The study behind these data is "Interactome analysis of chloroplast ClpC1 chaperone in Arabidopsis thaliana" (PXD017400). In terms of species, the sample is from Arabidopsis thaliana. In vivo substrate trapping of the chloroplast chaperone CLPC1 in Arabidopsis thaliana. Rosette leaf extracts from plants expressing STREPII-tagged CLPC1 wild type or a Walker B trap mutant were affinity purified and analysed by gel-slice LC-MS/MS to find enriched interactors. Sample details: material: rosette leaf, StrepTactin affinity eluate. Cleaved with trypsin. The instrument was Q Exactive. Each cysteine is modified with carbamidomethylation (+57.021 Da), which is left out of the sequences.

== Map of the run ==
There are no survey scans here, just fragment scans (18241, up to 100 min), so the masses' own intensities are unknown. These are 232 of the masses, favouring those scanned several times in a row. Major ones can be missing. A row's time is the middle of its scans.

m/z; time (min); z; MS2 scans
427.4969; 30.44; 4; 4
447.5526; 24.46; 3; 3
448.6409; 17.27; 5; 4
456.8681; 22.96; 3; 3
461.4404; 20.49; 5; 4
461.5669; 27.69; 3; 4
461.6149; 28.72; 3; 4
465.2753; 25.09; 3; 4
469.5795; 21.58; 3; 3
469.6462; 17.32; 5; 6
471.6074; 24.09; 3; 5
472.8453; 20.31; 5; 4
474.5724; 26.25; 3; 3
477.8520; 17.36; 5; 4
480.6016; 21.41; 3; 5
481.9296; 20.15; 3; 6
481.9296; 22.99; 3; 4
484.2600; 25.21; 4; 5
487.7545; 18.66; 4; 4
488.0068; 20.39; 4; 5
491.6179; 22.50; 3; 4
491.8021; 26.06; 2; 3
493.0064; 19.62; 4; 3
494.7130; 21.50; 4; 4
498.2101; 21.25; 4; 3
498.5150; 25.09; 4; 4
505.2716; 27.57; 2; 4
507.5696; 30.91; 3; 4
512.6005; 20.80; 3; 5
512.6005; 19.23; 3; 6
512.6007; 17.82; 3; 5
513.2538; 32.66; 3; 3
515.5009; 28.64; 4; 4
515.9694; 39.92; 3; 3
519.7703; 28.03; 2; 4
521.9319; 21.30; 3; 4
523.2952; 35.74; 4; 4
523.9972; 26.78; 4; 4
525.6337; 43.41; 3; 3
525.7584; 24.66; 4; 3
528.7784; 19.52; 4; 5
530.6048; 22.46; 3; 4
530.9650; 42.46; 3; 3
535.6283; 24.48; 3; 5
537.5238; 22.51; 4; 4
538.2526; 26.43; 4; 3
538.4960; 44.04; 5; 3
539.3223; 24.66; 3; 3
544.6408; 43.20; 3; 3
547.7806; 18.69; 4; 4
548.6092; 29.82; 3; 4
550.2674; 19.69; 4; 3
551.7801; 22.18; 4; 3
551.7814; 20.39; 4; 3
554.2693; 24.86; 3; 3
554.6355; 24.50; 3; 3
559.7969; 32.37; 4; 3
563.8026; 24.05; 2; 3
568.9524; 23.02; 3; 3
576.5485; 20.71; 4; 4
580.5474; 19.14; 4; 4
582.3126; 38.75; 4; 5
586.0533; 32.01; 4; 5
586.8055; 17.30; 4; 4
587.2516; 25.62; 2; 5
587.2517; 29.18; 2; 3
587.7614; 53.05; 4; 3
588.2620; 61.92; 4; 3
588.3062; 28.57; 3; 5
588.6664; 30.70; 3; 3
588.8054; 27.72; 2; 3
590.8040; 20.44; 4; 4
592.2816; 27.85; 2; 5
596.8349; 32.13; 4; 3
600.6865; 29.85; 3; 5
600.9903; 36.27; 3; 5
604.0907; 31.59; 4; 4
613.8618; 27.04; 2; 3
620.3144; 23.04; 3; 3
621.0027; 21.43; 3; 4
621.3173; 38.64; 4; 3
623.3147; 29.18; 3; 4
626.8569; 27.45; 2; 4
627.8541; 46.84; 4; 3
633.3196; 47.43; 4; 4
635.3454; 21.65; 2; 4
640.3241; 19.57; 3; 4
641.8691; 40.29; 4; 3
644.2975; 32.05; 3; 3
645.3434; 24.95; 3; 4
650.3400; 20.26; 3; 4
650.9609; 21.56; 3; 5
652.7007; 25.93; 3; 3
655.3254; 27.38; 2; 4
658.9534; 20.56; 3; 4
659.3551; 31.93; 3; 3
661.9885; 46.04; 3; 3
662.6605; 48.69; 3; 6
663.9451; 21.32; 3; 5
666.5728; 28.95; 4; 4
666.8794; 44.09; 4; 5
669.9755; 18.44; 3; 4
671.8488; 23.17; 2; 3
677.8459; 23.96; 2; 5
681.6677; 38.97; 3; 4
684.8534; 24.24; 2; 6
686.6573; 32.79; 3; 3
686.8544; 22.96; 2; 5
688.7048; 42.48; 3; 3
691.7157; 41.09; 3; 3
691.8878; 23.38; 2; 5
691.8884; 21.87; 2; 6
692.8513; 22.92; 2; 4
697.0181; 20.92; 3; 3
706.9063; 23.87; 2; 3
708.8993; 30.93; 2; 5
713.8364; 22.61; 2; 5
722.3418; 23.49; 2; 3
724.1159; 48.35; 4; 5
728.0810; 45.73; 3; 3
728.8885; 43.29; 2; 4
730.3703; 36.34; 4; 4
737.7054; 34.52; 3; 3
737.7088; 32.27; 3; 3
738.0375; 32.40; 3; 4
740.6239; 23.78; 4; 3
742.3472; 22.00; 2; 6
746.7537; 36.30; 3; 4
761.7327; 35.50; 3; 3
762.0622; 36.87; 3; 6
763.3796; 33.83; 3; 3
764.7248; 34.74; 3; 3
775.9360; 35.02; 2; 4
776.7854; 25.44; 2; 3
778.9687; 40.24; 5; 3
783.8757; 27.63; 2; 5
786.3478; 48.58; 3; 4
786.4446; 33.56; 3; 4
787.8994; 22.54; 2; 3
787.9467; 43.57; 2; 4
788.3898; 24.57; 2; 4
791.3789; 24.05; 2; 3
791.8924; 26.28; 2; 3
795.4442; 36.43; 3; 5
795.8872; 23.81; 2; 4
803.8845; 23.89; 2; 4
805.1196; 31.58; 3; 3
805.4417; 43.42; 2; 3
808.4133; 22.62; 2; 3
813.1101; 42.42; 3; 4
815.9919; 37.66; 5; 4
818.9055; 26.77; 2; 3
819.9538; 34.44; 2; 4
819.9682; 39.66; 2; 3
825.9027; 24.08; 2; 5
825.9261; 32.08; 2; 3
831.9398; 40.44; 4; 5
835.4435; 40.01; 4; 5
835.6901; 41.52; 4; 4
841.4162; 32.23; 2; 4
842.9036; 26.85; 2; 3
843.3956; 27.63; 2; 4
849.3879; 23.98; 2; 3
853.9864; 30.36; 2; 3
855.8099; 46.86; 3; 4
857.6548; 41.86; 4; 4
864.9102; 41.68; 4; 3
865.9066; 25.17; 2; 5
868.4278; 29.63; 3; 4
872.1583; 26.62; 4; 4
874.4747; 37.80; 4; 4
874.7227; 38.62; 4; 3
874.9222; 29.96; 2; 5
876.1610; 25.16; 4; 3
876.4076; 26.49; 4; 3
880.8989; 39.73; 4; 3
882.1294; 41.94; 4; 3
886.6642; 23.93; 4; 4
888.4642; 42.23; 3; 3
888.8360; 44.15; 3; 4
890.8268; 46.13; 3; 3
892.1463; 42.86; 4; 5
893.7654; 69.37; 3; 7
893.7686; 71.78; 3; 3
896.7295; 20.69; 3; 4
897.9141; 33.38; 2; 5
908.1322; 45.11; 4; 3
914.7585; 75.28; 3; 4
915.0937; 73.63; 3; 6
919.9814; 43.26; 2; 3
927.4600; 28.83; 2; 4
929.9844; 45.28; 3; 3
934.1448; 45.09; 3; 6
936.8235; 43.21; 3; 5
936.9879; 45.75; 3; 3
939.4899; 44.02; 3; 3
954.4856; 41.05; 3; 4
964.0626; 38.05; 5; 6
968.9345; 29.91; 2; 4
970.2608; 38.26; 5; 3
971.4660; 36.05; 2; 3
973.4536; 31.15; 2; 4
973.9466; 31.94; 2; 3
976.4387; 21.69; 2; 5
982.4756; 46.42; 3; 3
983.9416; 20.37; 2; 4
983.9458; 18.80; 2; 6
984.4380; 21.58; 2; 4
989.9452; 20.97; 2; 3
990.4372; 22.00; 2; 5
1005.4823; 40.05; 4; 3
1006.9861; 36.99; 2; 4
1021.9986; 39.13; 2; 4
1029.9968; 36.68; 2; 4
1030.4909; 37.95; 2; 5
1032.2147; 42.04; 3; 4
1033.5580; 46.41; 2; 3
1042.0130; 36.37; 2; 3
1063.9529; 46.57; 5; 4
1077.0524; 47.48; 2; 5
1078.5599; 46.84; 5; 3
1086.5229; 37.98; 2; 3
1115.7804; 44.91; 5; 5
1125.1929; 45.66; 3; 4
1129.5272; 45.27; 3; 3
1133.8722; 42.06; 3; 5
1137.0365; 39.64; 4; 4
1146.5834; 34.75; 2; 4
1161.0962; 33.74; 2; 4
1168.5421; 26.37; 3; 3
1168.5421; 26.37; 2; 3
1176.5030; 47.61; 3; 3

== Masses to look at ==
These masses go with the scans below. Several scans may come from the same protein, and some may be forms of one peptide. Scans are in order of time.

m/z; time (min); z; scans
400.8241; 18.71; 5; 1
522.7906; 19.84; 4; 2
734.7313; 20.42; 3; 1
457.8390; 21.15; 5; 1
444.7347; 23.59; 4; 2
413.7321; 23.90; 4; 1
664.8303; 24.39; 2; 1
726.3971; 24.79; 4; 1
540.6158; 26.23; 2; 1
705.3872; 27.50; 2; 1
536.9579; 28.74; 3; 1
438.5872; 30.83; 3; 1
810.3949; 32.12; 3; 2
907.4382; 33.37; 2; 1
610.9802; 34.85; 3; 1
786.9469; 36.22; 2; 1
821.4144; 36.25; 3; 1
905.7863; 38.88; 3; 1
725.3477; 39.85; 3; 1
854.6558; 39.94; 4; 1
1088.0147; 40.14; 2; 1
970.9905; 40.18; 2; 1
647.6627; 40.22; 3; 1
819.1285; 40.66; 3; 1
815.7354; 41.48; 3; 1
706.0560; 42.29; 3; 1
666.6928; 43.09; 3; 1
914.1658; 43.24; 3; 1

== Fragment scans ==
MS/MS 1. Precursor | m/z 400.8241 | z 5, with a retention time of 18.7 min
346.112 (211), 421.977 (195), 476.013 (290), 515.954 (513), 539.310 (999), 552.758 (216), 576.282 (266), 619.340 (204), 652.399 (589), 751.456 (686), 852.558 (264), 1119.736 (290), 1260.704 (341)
Proposed peptides:
  VAFHHATKEEVVIHNIR, strong, 90%
From: Ubiquitin C-terminal hydrolase 12 (UBP12, Q9FPT1)
Peaks accounted for: y4 (539.310), y5 (652.399), y6 (751.456), y13+++ (515.954)

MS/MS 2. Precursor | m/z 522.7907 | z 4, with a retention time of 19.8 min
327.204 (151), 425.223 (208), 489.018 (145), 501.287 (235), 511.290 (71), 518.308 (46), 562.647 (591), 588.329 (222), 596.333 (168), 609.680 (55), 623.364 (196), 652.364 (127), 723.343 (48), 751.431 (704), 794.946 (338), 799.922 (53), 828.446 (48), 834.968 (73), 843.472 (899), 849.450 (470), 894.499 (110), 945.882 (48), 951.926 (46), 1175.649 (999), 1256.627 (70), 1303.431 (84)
Proposed peptides:
  VTTTPSPTKPTKPETFISR, strong, 90%
From: Acetolactate synthase, chloroplastic (ALS, P17597)
Peaks accounted for: y5 (623.364), y7 (849.450), y7++ (425.223), y10 (1175.649), y10++ (588.329), y13++ (751.431), y13+++ (501.287), y14++ (794.946), y15++ (843.472), y15+++ (562.647), y16+++ (596.333), b17+++ (609.680), y15-NH3++ (834.968), internal PTK (327.204), internal PSPTK (511.290)

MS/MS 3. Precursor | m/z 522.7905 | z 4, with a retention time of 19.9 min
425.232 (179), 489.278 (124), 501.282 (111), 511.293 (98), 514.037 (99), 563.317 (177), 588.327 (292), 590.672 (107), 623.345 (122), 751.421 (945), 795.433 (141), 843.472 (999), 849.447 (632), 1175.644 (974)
Same precursor as scan 2 and at about the same time. Recurring here: scan 2's y7, y7++, y10, y10++, y13++, y13+++ and y15++.
Proposed peptides:
  VTTTPSPTKPTKPETFISR, strong, 90%
From: Acetolactate synthase, chloroplastic (ALS, P17597)
Peaks accounted for: y5 (623.345), y7 (849.447), y7++ (425.232), y8++ (489.278), y10 (1175.644), y10++ (588.327), y13++ (751.421), y13+++ (501.282), y15++ (843.472)

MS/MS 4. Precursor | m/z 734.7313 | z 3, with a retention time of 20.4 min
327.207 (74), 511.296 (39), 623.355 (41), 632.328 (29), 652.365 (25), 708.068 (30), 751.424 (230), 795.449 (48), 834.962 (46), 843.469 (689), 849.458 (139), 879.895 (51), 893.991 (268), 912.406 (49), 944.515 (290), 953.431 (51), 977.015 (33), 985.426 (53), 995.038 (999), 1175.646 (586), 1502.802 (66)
Compared with scan 2, this peptide measures about 114.04 Da heavier. The peaks in common include that scan's y5, y7, y10, y13++ and y15++.
Proposed peptides:
  NVTTTPSPTKPTKPETFISR, strong, 90%
From: Acetolactate synthase, chloroplastic (ALS, P17597)
Peaks accounted for: y5 (623.355), y7 (849.458), y10 (1175.646), y13++ (751.424), y15++ (843.469), y16++ (893.991), y17++ (944.515), y18++ (995.038), y15-NH3++ (834.962), internal PTK (327.207)

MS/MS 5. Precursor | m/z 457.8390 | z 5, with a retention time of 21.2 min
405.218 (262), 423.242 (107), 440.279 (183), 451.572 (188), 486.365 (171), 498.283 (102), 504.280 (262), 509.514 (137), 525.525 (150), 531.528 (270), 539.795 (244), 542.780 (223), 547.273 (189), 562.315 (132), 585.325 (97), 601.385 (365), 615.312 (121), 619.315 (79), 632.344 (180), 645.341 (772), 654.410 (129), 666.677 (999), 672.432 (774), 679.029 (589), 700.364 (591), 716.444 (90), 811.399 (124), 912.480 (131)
Proposed peptides: unknown

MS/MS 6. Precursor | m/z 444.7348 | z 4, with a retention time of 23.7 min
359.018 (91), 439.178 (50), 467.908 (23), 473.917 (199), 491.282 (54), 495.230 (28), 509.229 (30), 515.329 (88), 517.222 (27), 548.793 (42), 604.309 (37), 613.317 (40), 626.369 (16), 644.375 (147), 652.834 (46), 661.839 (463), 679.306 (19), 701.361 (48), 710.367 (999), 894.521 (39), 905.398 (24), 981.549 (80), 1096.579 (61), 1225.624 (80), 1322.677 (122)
Proposed peptides:
  MPKPPEDSHLEQIVR, very strong, 99%
From: Acetolactate synthase, chloroplastic (ALS, P17597)
Peaks accounted for: y4 (515.329), y5 (644.375), y7 (894.521), y8 (981.549), y8++ (491.282), y9 (1096.579), y9++ (548.793), y10 (1225.624), y10++ (613.317), y11 (1322.677), y11++ (661.839), y12++ (710.367), y12+++ (473.917), y5-H2O (626.369), y10-H2O++ (604.309), y11-H2O++ (652.834), y12-H2O++ (701.361), internal PEDSHL (679.306)

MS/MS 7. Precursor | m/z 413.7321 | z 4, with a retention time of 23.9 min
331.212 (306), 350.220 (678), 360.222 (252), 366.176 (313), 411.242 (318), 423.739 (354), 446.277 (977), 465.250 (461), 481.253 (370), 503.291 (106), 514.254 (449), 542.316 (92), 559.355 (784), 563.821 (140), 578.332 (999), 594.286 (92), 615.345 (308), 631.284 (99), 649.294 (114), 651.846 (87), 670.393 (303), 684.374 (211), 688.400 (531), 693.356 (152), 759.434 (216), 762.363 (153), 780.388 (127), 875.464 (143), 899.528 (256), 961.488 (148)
Proposed peptides:
  IVHIDIDSAEIGKNK, very strong, 99%
From: Acetolactate synthase, chloroplastic (ALS, P17597)
Peaks accounted for: y4 (446.277), y5 (559.355), y6 (688.400), y7 (759.434), y8++ (423.739), y9 (961.488), y9++ (481.253), y12++ (651.846), b3 (350.220), b5 (578.332), y6-H2O (670.393), b8-H2O (875.464), internal HID (366.176), internal VHID (465.250)

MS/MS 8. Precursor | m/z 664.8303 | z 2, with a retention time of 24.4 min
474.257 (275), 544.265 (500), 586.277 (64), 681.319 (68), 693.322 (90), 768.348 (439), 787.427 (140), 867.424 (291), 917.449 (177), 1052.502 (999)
Proposed peptides:
  LYGQVSYVDER, strong, 90%
From: a variant or close relative of CTP synthase (C24_LOCUS12424, A0A5S9XBQ0)
Peaks accounted for: y5 (681.319), y6 (768.348), y7 (867.424), y9 (1052.502)

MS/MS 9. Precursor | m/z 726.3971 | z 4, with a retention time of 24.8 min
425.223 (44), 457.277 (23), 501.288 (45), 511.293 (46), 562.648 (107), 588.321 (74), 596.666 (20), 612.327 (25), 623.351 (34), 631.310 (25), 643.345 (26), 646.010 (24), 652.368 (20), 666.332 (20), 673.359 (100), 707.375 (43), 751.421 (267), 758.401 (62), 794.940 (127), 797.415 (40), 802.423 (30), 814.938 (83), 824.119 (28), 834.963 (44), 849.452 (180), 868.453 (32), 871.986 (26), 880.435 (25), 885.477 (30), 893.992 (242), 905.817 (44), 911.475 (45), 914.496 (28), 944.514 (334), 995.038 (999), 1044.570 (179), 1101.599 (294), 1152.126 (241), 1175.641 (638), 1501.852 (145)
Against scan 4, the neutral mass is about 700.39 Da heavier. Recurring here: scan 4's y5, y7, y10, y13++, y16++, y17++ and y18++.
Proposed peptides:
  AVLNTTTNVTTTPSPTKPTKPETFISR, very strong, 99%
From: Acetolactate synthase, chloroplastic (ALS, P17597)
Peaks accounted for: y5 (623.351), y7 (849.452), y7++ (425.223), y10 (1175.641), y10++ (588.321), y11++ (652.368), y13 (1501.852), y13++ (751.421), y13+++ (501.288), y14++ (794.940), y15+++ (562.648), y16++ (893.992), y17++ (944.514), y18++ (995.038), y19++ (1044.570), y20++ (1101.599), y21++ (1152.126), y25+++ (911.475), b9 (914.496), y15-NH3++ (834.963), y16-NH3++ (885.477), b8-H2O (797.415)

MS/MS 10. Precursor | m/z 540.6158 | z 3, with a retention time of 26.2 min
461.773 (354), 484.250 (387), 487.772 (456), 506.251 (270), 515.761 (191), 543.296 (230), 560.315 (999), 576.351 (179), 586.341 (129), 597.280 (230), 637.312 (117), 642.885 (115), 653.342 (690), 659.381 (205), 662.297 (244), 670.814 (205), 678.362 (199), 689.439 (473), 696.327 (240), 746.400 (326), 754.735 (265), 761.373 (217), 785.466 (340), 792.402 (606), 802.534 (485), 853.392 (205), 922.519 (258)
Proposed peptides:
  GASVGYYHGNLNVLR, strong, 90%
From: Long chain acyl-CoA synthetase 1 (LACS1, O22898)
Peaks accounted for: y7 (785.466), y8 (922.519), y8++ (461.773), y9++ (543.296), y11++ (653.342), y13++ (746.400)

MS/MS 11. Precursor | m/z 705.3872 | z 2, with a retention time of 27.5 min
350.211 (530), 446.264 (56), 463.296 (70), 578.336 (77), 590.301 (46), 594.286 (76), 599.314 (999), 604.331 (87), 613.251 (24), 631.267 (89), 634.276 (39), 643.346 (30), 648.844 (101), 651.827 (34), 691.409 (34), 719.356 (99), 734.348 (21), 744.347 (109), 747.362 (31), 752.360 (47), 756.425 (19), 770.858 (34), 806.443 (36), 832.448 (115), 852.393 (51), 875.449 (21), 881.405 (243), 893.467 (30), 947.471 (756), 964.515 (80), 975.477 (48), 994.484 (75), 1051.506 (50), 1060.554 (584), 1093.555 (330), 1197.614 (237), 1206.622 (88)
Relative to scan 7, the neutral mass is about 242.14 Da lighter. Shared peaks include scan 7's b5. Shifted by that mass: scan 7's y6 to 446.264 (y4 here), y9 to 719.356 (y7 here).
Proposed peptides:
  IVHIDIDSAEIGK, very strong, 99%
From: Acetolactate synthase, chloroplastic (ALS, P17597)
Peaks accounted for: y4 (446.264), y6 (604.331), y7 (719.356), y8 (832.448), y9 (947.471), y10 (1060.554), y11 (1197.614), y11++ (599.314), y12++ (648.844), b4 (463.296), b5 (578.336), b6 (691.409), b7 (806.443), b8 (893.467), b9 (964.515), b10 (1093.555), b11 (1206.622), y11-H2O++ (590.301), b8-H2O (875.449)

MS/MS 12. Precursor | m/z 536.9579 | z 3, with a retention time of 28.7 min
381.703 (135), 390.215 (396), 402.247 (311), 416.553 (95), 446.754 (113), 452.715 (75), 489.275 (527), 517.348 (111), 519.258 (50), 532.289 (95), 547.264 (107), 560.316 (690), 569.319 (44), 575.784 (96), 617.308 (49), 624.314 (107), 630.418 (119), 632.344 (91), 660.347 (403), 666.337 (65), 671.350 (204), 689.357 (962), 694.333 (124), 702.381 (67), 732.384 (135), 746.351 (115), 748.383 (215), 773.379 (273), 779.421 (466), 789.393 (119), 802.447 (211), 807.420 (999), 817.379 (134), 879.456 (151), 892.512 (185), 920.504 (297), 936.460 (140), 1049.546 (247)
Proposed peptides:
  IFRDQFLEASGVAR, very strong, 99%
From: phosphoglucomutase (alpha-D-glucose-1,6-bisphosphate-dependent) (At1g70820, Q9SSL0)
Peaks accounted for: y4 (402.247), y5 (489.275), y6 (560.316), y7 (689.357), y8 (802.447), y13++ (748.383), b4 (532.289), b5 (660.347), b6 (807.420), b7 (920.504), b8 (1049.546), y7-H2O (671.350), y12-NH3++ (666.337), b6-H2O (789.393), b11-NH3++ (624.314), a6 (779.421), a7 (892.512), internal FRDQ (547.264)

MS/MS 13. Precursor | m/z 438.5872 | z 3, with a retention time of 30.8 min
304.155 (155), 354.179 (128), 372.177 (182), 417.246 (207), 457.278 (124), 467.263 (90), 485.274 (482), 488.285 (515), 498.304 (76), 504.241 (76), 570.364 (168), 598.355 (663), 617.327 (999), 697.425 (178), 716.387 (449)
Proposed peptides:
  KGADILVEALER, very strong, 99%
From: Acetolactate synthase, chloroplastic (ALS, P17597)
Peaks accounted for: y3 (417.246), y4 (488.285), y5 (617.327), y6 (716.387), b5 (485.274), b6 (598.355), b7 (697.425), b4-H2O (354.179), b5-H2O (467.263), a5 (457.278), a6 (570.364)

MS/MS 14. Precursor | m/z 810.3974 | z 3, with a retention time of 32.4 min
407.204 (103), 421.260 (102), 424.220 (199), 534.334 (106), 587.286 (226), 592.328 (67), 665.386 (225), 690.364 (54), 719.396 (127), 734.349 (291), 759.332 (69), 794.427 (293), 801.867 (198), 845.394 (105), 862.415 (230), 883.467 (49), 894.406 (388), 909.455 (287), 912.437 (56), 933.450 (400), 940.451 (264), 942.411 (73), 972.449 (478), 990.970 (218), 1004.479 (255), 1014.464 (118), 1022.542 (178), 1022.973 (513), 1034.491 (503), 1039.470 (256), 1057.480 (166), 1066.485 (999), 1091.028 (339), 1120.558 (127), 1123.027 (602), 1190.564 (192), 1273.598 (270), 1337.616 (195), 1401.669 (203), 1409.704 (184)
Proposed peptides:
  AIISTGVGQHQM[+15.9949]WAAQFYNYK, very strong, 99%
From: Acetolactate synthase, chloroplastic (ALS, P17597)
Peaks accounted for: y3 (424.220), y4 (587.286), y5 (734.349), y6 (862.415), y7 (933.450), y8 (1004.479), y9 (1190.564), y10 (1337.616), y12++ (801.867), y14++ (894.406), y16++ (972.449), y17++ (1022.973), y18++ (1066.485), y19++ (1123.027), y6-NH3 (845.394), y10-CH4SO (1273.598), y11-CH4SO (1401.669), y16-CH4SO++ (940.451), y17-CH4SO++ (990.970), y17-NH3++ (1014.464), y18-CH4SO++ (1034.491), y18-H2O++ (1057.480), y19-CH4SO++ (1091.028)

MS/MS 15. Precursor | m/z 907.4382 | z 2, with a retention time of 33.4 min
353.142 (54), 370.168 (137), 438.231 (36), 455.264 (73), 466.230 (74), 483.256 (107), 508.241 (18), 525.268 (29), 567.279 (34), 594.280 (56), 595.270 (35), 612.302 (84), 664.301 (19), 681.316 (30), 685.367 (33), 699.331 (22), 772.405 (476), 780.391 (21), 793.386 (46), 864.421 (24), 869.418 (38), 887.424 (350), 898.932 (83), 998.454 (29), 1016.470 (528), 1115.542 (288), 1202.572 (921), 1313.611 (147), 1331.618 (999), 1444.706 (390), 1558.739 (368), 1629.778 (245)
Proposed peptides:
  SPANLESVEN[+0.9840]SSFYLR, very strong, 99%
From: Protein EXECUTER 1, chloroplastic (EX1, Q93YW0)
Peaks accounted for: y5 (685.367), y6 (772.405), y7 (887.424), y8 (1016.470), y9 (1115.542), y10 (1202.572), y11 (1331.618), y12 (1444.706), y13 (1558.739), y14 (1629.778), b4 (370.168), b5 (483.256), b6 (612.302), b7 (699.331), y7-H2O (869.418), y8-H2O (998.454), y11-H2O (1313.611), b4-NH3 (353.142), b5-NH3 (466.230), b6-H2O (594.280), b6-NH3 (595.270), b7-H2O (681.316), b8-H2O (780.391), a5 (455.264), parent-NH3++ (898.932), internal PANLE (525.268)

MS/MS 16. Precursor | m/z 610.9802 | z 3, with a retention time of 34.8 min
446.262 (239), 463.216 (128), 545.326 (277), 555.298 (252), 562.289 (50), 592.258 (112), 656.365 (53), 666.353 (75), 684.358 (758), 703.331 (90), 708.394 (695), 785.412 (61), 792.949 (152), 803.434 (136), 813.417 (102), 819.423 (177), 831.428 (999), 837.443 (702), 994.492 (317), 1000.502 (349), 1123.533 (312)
Proposed peptides:
  KPTDIEFYEYVEAVK, strong, 90%
From: Protein EXECUTER 1, chloroplastic (EX1, Q93YW0)
Peaks accounted for: y4 (446.262), y5 (545.326), y6 (708.394), y7 (837.443), y8 (1000.502), b6 (684.358), b7 (831.428), b8 (994.492), b9 (1123.533), y7-H2O (819.423), b6-H2O (666.353), b7-H2O (813.417), a6 (656.365), a7 (803.434), internal YVEA (463.216), internal PTDIEF (703.331)

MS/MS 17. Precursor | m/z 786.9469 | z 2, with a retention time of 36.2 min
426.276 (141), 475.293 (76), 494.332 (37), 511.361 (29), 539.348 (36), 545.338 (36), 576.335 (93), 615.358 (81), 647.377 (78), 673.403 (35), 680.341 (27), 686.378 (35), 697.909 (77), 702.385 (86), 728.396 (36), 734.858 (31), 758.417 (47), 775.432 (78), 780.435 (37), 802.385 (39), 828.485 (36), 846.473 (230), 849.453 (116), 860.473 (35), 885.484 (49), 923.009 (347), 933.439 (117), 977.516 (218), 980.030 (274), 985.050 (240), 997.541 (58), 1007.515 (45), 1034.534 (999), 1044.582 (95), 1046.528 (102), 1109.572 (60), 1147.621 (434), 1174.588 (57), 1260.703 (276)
Proposed peptides:
  ALQLLGMAQATGLSAK, very strong, 99%
From: Pentatricopeptide repeat-containing protein At5g42310, chloroplastic (CRP1, Q8L844)
Peaks accounted for: y5 (475.293), y6 (576.335), y7 (647.377), y8 (775.432), y9 (846.473), y10 (977.516), y11 (1034.534), y12 (1147.621), y13 (1260.703), b4 (426.276), b5 (539.348), b10 (997.541), y8-NH3 (758.417), y14-NH3++ (686.378), b8-H2O (780.435), a5 (511.361)

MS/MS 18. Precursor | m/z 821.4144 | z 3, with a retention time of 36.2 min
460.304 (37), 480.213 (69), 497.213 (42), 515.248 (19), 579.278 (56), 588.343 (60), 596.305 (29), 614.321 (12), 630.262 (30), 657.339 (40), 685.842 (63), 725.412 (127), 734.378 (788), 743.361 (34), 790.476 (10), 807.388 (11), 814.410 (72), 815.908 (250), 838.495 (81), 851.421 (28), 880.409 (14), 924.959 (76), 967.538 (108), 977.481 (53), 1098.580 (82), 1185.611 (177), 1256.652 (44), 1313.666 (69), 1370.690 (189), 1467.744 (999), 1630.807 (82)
Proposed peptides:
  QGVETVFAYPGGASMEIHQALTR, very strong, 99%
From: Acetolactate synthase, chloroplastic (ALS, P17597)
Peaks accounted for: y5 (588.343), y6 (725.412), y7 (838.495), y8 (967.538), y9 (1098.580), y10 (1185.611), y11 (1256.652), y12 (1313.666), y12++ (657.339), y13 (1370.690), y13++ (685.842), y14 (1467.744), y14++ (734.378), y15 (1630.807), y15++ (815.908), y16++ (851.421), y17++ (924.959), b5 (515.248), b6 (614.321), y15-NH3++ (807.388), b6-H2O (596.305), b8-H2O (814.410), b9-H2O (977.481)

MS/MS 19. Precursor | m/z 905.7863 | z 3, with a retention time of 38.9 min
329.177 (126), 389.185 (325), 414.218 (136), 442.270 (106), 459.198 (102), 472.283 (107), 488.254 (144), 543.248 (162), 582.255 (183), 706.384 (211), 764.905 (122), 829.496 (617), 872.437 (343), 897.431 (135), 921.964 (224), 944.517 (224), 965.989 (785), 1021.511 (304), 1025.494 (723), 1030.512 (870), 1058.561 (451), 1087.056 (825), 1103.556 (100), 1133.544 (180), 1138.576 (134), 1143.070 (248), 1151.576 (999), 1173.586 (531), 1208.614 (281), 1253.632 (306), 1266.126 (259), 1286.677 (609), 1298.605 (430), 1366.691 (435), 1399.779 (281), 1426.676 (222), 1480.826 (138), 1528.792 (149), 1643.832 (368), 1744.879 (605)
Proposed peptides:
  NADIELESVTDEIIDNN[+0.9840]GGREIAVK, very strong, 98%
From: Protein EXECUTER 1, chloroplastic (EX1, Q93YW0)
Peaks accounted for: y8 (829.496), y9 (944.517), y10 (1058.561), y11 (1173.586), y12 (1286.677), y14 (1528.792), y14++ (764.905), y15 (1643.832), y16 (1744.879), y18++ (965.989), y19++ (1030.512), y20++ (1087.056), y21++ (1151.576), b5 (543.248), y19-H2O++ (1021.511), y21-NH3++ (1143.070)

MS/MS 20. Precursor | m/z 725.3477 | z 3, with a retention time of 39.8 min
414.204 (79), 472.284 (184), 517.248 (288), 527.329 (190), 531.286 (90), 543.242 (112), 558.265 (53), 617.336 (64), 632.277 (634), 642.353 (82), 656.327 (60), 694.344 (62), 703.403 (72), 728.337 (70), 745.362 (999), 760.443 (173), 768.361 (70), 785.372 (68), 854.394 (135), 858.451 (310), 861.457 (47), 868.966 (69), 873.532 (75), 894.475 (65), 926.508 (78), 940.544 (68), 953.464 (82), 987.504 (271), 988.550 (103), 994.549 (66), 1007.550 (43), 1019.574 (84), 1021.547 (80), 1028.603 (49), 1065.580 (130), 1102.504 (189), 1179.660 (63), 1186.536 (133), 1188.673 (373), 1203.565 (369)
Relative to scan 19, the neutral mass is about 541.32 Da lighter. The peaks in common include scan 19's b5. Shifted by that mass: scan 19's y10 to 517.248 (y5 here), y11 to 632.277 (y6 here), y12 to 745.362 (y7 here), y16 to 1203.565 (y11 here).
Proposed peptides:
  NADIELESVTDEIIDNNGGR, very strong, 99%
From: Protein EXECUTER 1, chloroplastic (EX1, Q93YW0)
Peaks accounted for: y5 (517.248), y6 (632.277), y7 (745.362), y8 (858.451), y11 (1203.565), b4 (414.204), b5 (543.242), b6 (656.327), b7 (785.372), y7-NH3 (728.337), y11-NH3 (1186.536), b8-H2O (854.394), b9-H2O (953.464)

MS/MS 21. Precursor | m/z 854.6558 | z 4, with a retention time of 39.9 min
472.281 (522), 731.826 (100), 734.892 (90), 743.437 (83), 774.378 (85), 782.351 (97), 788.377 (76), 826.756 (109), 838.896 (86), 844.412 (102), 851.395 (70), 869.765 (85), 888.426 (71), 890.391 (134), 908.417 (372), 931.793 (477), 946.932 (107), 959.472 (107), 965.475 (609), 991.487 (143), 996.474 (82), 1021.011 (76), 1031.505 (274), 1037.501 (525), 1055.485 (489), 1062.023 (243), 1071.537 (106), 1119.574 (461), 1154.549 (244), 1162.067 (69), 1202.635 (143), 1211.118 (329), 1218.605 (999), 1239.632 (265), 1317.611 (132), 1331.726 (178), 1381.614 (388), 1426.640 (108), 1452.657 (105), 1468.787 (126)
Proposed peptides: unassigned

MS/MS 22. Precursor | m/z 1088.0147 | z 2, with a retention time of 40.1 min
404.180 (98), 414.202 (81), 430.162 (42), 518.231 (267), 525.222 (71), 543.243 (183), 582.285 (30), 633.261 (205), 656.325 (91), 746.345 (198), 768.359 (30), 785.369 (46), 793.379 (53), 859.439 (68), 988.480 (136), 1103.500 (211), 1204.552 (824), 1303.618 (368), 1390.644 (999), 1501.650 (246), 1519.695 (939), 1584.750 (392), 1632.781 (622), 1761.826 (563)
Relative to scan 20, the neutral mass is about 0.99 Da heavier. Shared peaks include scan 20's b4, b5, b6 and b7. Moved by the same mass: that scan's y5 to 518.231, y6 to 633.261, y7 to 746.345, y8 to 859.439, y11 to 1204.552.
Proposed peptides:
  NADIELESVTDEIIDNN[+0.9840]GGR, moderate, 80%
  NADIELESVTDEIIDN[+0.9840]NGGR, very weak, 15%
The peaks do not settle the modification site.
From: Protein EXECUTER 1, chloroplastic (EX1, Q93YW0)
Peaks accounted for (top candidate): y5 (518.231), y6 (633.261), y7 (746.345), y8 (859.439), y9 (988.480), y10 (1103.500), y11 (1204.552), y12 (1303.618), y13 (1390.644), y14 (1519.695), y15 (1632.781), y16 (1761.826), b4 (414.202), b5 (543.243), b6 (656.325), b7 (785.369)

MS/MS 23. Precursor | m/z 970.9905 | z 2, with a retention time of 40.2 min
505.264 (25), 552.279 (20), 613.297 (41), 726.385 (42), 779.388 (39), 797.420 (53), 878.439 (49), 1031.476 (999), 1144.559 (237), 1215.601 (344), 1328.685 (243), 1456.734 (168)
Proposed peptides:
  DIQQQLAIPNWEQAMR, strong, 90%
From: Acetolactate synthase, chloroplastic (ALS, P17597)
Peaks accounted for: y4 (505.264), y8 (1031.476), y9 (1144.559), y10 (1215.601), y11 (1328.685), y12 (1456.734), b5 (613.297), b6 (726.385), b7 (797.420)

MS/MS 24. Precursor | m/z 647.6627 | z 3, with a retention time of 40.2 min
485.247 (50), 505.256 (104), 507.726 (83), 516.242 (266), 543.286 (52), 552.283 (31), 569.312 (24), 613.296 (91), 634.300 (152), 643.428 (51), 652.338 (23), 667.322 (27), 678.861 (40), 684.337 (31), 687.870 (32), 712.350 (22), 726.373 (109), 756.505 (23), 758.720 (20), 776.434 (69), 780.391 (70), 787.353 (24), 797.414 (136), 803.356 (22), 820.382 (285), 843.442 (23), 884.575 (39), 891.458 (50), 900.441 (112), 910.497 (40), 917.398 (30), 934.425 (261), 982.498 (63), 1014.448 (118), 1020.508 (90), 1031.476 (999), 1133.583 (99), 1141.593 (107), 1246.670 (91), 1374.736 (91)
Same neutral mass as scan 23, in a different charge state and at about the same time. The peaks in common include scan 23's b5, b6, b7, y4 and y8.
Proposed peptides:
  DIQQQLAIPNWEQAMR, very strong, 99%
From: Acetolactate synthase, chloroplastic (ALS, P17597)
Peaks accounted for: y4 (505.256), y5 (634.300), y6 (820.382), y7 (934.425), y8 (1031.476), y8++ (516.242), b5 (613.296), b6 (726.373), b7 (797.414), b8 (910.497), y6-NH3 (803.356), y7-NH3 (917.398), y8-NH3 (1014.448), y8-NH3++ (507.726), b7-NH3 (780.391)

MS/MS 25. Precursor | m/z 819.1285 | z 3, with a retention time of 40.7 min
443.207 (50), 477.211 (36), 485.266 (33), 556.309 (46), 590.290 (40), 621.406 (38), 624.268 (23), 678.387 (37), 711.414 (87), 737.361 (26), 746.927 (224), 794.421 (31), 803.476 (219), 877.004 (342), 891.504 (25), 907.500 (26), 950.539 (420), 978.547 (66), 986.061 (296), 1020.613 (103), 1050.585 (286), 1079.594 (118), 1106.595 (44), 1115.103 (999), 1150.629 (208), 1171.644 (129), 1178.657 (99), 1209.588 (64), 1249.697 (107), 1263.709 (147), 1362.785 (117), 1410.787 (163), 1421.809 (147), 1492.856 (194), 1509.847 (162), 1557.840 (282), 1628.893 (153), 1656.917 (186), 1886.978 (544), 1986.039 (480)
Proposed peptides:
  IIEEAFFLATSGRPGPVLVDVPK, very strong, 99%
From: Acetolactate synthase, chloroplastic (ALS, P17597)
Peaks accounted for: y10 (1020.613), y14 (1421.809), y14++ (711.414), y15 (1492.856), y15++ (746.927), y16++ (803.476), y17++ (877.004), y18++ (950.539), y19++ (986.061), y20++ (1050.585), y21++ (1115.103), y22++ (1171.644), b4 (485.266), b21++ (1106.595)

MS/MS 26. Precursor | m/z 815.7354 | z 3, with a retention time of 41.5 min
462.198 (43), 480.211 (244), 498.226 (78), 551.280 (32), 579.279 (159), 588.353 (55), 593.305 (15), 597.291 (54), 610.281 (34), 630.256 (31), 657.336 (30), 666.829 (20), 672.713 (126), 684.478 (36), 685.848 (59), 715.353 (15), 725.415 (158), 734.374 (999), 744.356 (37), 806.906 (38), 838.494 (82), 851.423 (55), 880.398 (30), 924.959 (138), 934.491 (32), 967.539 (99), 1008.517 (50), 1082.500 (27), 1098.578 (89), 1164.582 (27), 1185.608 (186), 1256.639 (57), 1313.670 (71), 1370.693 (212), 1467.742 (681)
Compared with scan 18, this peptide measures about 17.04 Da lighter. The peaks in common include that scan's y12, y12++, y13, y13++, y14, y14++, y16++ and y17++. Shifted by that mass: that scan's b6 to 597.291.
Proposed peptides:
  [-17.0265]-QGVETVFAYPGGASMEIHQALTR, very strong, 99%
From: Acetolactate synthase, chloroplastic (ALS, P17597)
Peaks accounted for: y5 (588.353), y6 (725.415), y7 (838.494), y8 (967.539), y9 (1098.578), y10 (1185.608), y10++ (593.305), y11 (1256.639), y12 (1313.670), y12++ (657.336), y13 (1370.693), y13++ (685.848), y14 (1467.742), y14++ (734.374), y16++ (851.423), y17++ (924.959), b5 (498.226), b6 (597.291), b7 (744.356), y15-H2O++ (806.906), b5-H2O (480.211), b6-H2O (579.279)

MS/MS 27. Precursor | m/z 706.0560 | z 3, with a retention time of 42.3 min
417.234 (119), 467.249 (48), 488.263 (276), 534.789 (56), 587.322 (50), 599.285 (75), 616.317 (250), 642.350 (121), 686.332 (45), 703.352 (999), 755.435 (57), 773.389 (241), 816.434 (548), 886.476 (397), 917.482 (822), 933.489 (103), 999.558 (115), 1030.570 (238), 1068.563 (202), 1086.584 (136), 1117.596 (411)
Proposed peptides:
  MLKDVGELLSLTLSQAQNR, very strong, 99%
From: Protein EXECUTER 1, chloroplastic (EX1, Q93YW0)
Peaks accounted for: y5 (616.317), y6 (703.352), y7 (816.434), y8 (917.482), y9 (1030.570), y10 (1117.596), b4 (488.263), b5 (587.322), b7 (773.389), b8 (886.476), b9 (999.558), b10 (1086.584), y5-NH3 (599.285), y6-NH3 (686.332), b10-H2O (1068.563), b10-H2O++ (534.789), b12-NH3++ (642.350)

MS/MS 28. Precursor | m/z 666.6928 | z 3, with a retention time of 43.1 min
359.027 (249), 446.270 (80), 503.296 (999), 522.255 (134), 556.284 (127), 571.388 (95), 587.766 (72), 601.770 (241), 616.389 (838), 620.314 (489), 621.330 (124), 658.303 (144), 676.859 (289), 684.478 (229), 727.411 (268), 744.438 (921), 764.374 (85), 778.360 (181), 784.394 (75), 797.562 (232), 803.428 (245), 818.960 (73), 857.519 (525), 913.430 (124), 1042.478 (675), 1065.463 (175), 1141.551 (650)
Proposed peptides:
  TYKEVYEEVLQIGSALR, very strong, 99%
From: Long chain acyl-CoA synthetase 1 (LACS1, O22898)
Peaks accounted for: y4 (446.270), y5 (503.296), y6 (616.389), y7 (744.438), y8 (857.519), y14++ (803.428), b4 (522.255), b5 (621.330), b6 (784.394), b7 (913.430), b8 (1042.478), b9 (1141.551), y7-NH3 (727.411)

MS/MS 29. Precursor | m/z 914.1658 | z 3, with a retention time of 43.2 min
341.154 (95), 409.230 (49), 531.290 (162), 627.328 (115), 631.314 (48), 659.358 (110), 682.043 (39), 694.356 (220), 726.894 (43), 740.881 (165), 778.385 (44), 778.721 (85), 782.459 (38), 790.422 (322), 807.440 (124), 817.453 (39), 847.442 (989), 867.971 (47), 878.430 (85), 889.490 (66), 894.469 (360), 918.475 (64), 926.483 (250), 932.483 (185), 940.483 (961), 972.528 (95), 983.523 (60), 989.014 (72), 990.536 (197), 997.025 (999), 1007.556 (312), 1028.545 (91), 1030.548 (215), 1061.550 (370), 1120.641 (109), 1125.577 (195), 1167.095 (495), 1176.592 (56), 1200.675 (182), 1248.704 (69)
Proposed peptides:
  ALHSPIAQATPIYEQLLSLYPTSAR, strong, 90%
From: Cleavage stimulation factor subunit 77 (CSTF77, Q8GUP1)
Peaks accounted for: y5 (531.290), y6 (694.356), y7 (807.440), y8 (894.469), y9 (1007.556), y10 (1120.641), y11 (1248.704), y16++ (926.483), y19++ (1061.550), b9 (889.490), b10 (990.536), b12 (1200.675), y7-NH3 (790.422), b10-H2O (972.528), internal PIYEQ (631.314)

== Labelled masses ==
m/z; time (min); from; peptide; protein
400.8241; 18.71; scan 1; VAFHHATKEEVVIHNIR; UBP12
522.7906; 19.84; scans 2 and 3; VTTTPSPTKPTKPETFISR; ALS
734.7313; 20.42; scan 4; NVTTTPSPTKPTKPETFISR; ALS
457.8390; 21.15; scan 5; unknown; -
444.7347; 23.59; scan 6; MPKPPEDSHLEQIVR; ALS
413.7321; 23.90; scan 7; IVHIDIDSAEIGKNK; ALS
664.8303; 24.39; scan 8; LYGQVSYVDER; a variant or close relative of CTP synthase (A0A5S9XBQ0)
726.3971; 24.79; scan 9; AVLNTTTNVTTTPSPTKPTKPETFISR; ALS
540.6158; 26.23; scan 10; GASVGYYHGNLNVLR; LACS1
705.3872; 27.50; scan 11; IVHIDIDSAEIGK; ALS
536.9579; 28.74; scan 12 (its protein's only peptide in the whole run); IFRDQFLEASGVAR; phosphoglucomutase (alpha-D-glucose-1,6-bisphosphate-dependent) (Q9SSL0) (rests on one peptide)
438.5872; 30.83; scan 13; KGADILVEALER; ALS
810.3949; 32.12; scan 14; AIISTGVGQHQM[+15.9949]WAAQFYNYK; ALS
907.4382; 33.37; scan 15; SPANLESVEN[+0.9840]SSFYLR; EX1
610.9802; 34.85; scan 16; KPTDIEFYEYVEAVK; EX1
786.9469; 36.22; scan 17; ALQLLGMAQATGLSAK; CRP1
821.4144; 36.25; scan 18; QGVETVFAYPGGASMEIHQALTR; ALS
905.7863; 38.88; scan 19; NADIELESVTDEIIDNN[+0.9840]GGREIAVK; EX1
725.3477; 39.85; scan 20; NADIELESVTDEIIDNNGGR; EX1
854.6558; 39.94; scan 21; unknown; -
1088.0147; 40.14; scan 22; NADIELESVTDEIIDNN[+0.9840]GGR (site uncertain); EX1
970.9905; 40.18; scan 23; DIQQQLAIPNWEQAMR; ALS
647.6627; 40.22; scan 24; DIQQQLAIPNWEQAMR; ALS
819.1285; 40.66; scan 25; IIEEAFFLATSGRPGPVLVDVPK; ALS
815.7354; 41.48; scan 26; [-17.0265]-QGVETVFAYPGGASMEIHQALTR; ALS
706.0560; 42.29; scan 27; MLKDVGELLSLTLSQAQNR; EX1
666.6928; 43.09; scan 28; TYKEVYEEVLQIGSALR; LACS1
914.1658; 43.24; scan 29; ALHSPIAQATPIYEQLLSLYPTSAR; CSTF77

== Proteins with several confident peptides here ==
- Scans 2, 3, 4, 6, 7, 9, 11, 13, 14, 18, 23, 24, 25 and 26: 11 peptides of Acetolactate synthase, chloroplastic (ALS, P17597). These scans cover residues 64-90, 98-132, 234-272, 280-294, 391-405 and 479-499 of its 670 residues.
- Scans 10 and 28: 2 peptides of Long chain acyl-CoA synthetase 1 (LACS1, O22898). These scans cover residues 78-94 and 291-305 of its 660 residues.
- Scans 15, 16, 19, 20, 22 and 27: 5 peptides of Protein EXECUTER 1, chloroplastic (EX1, Q93YW0). These scans cover residues 388-412, 434-449, 501-519 and 573-587 of its 684 residues.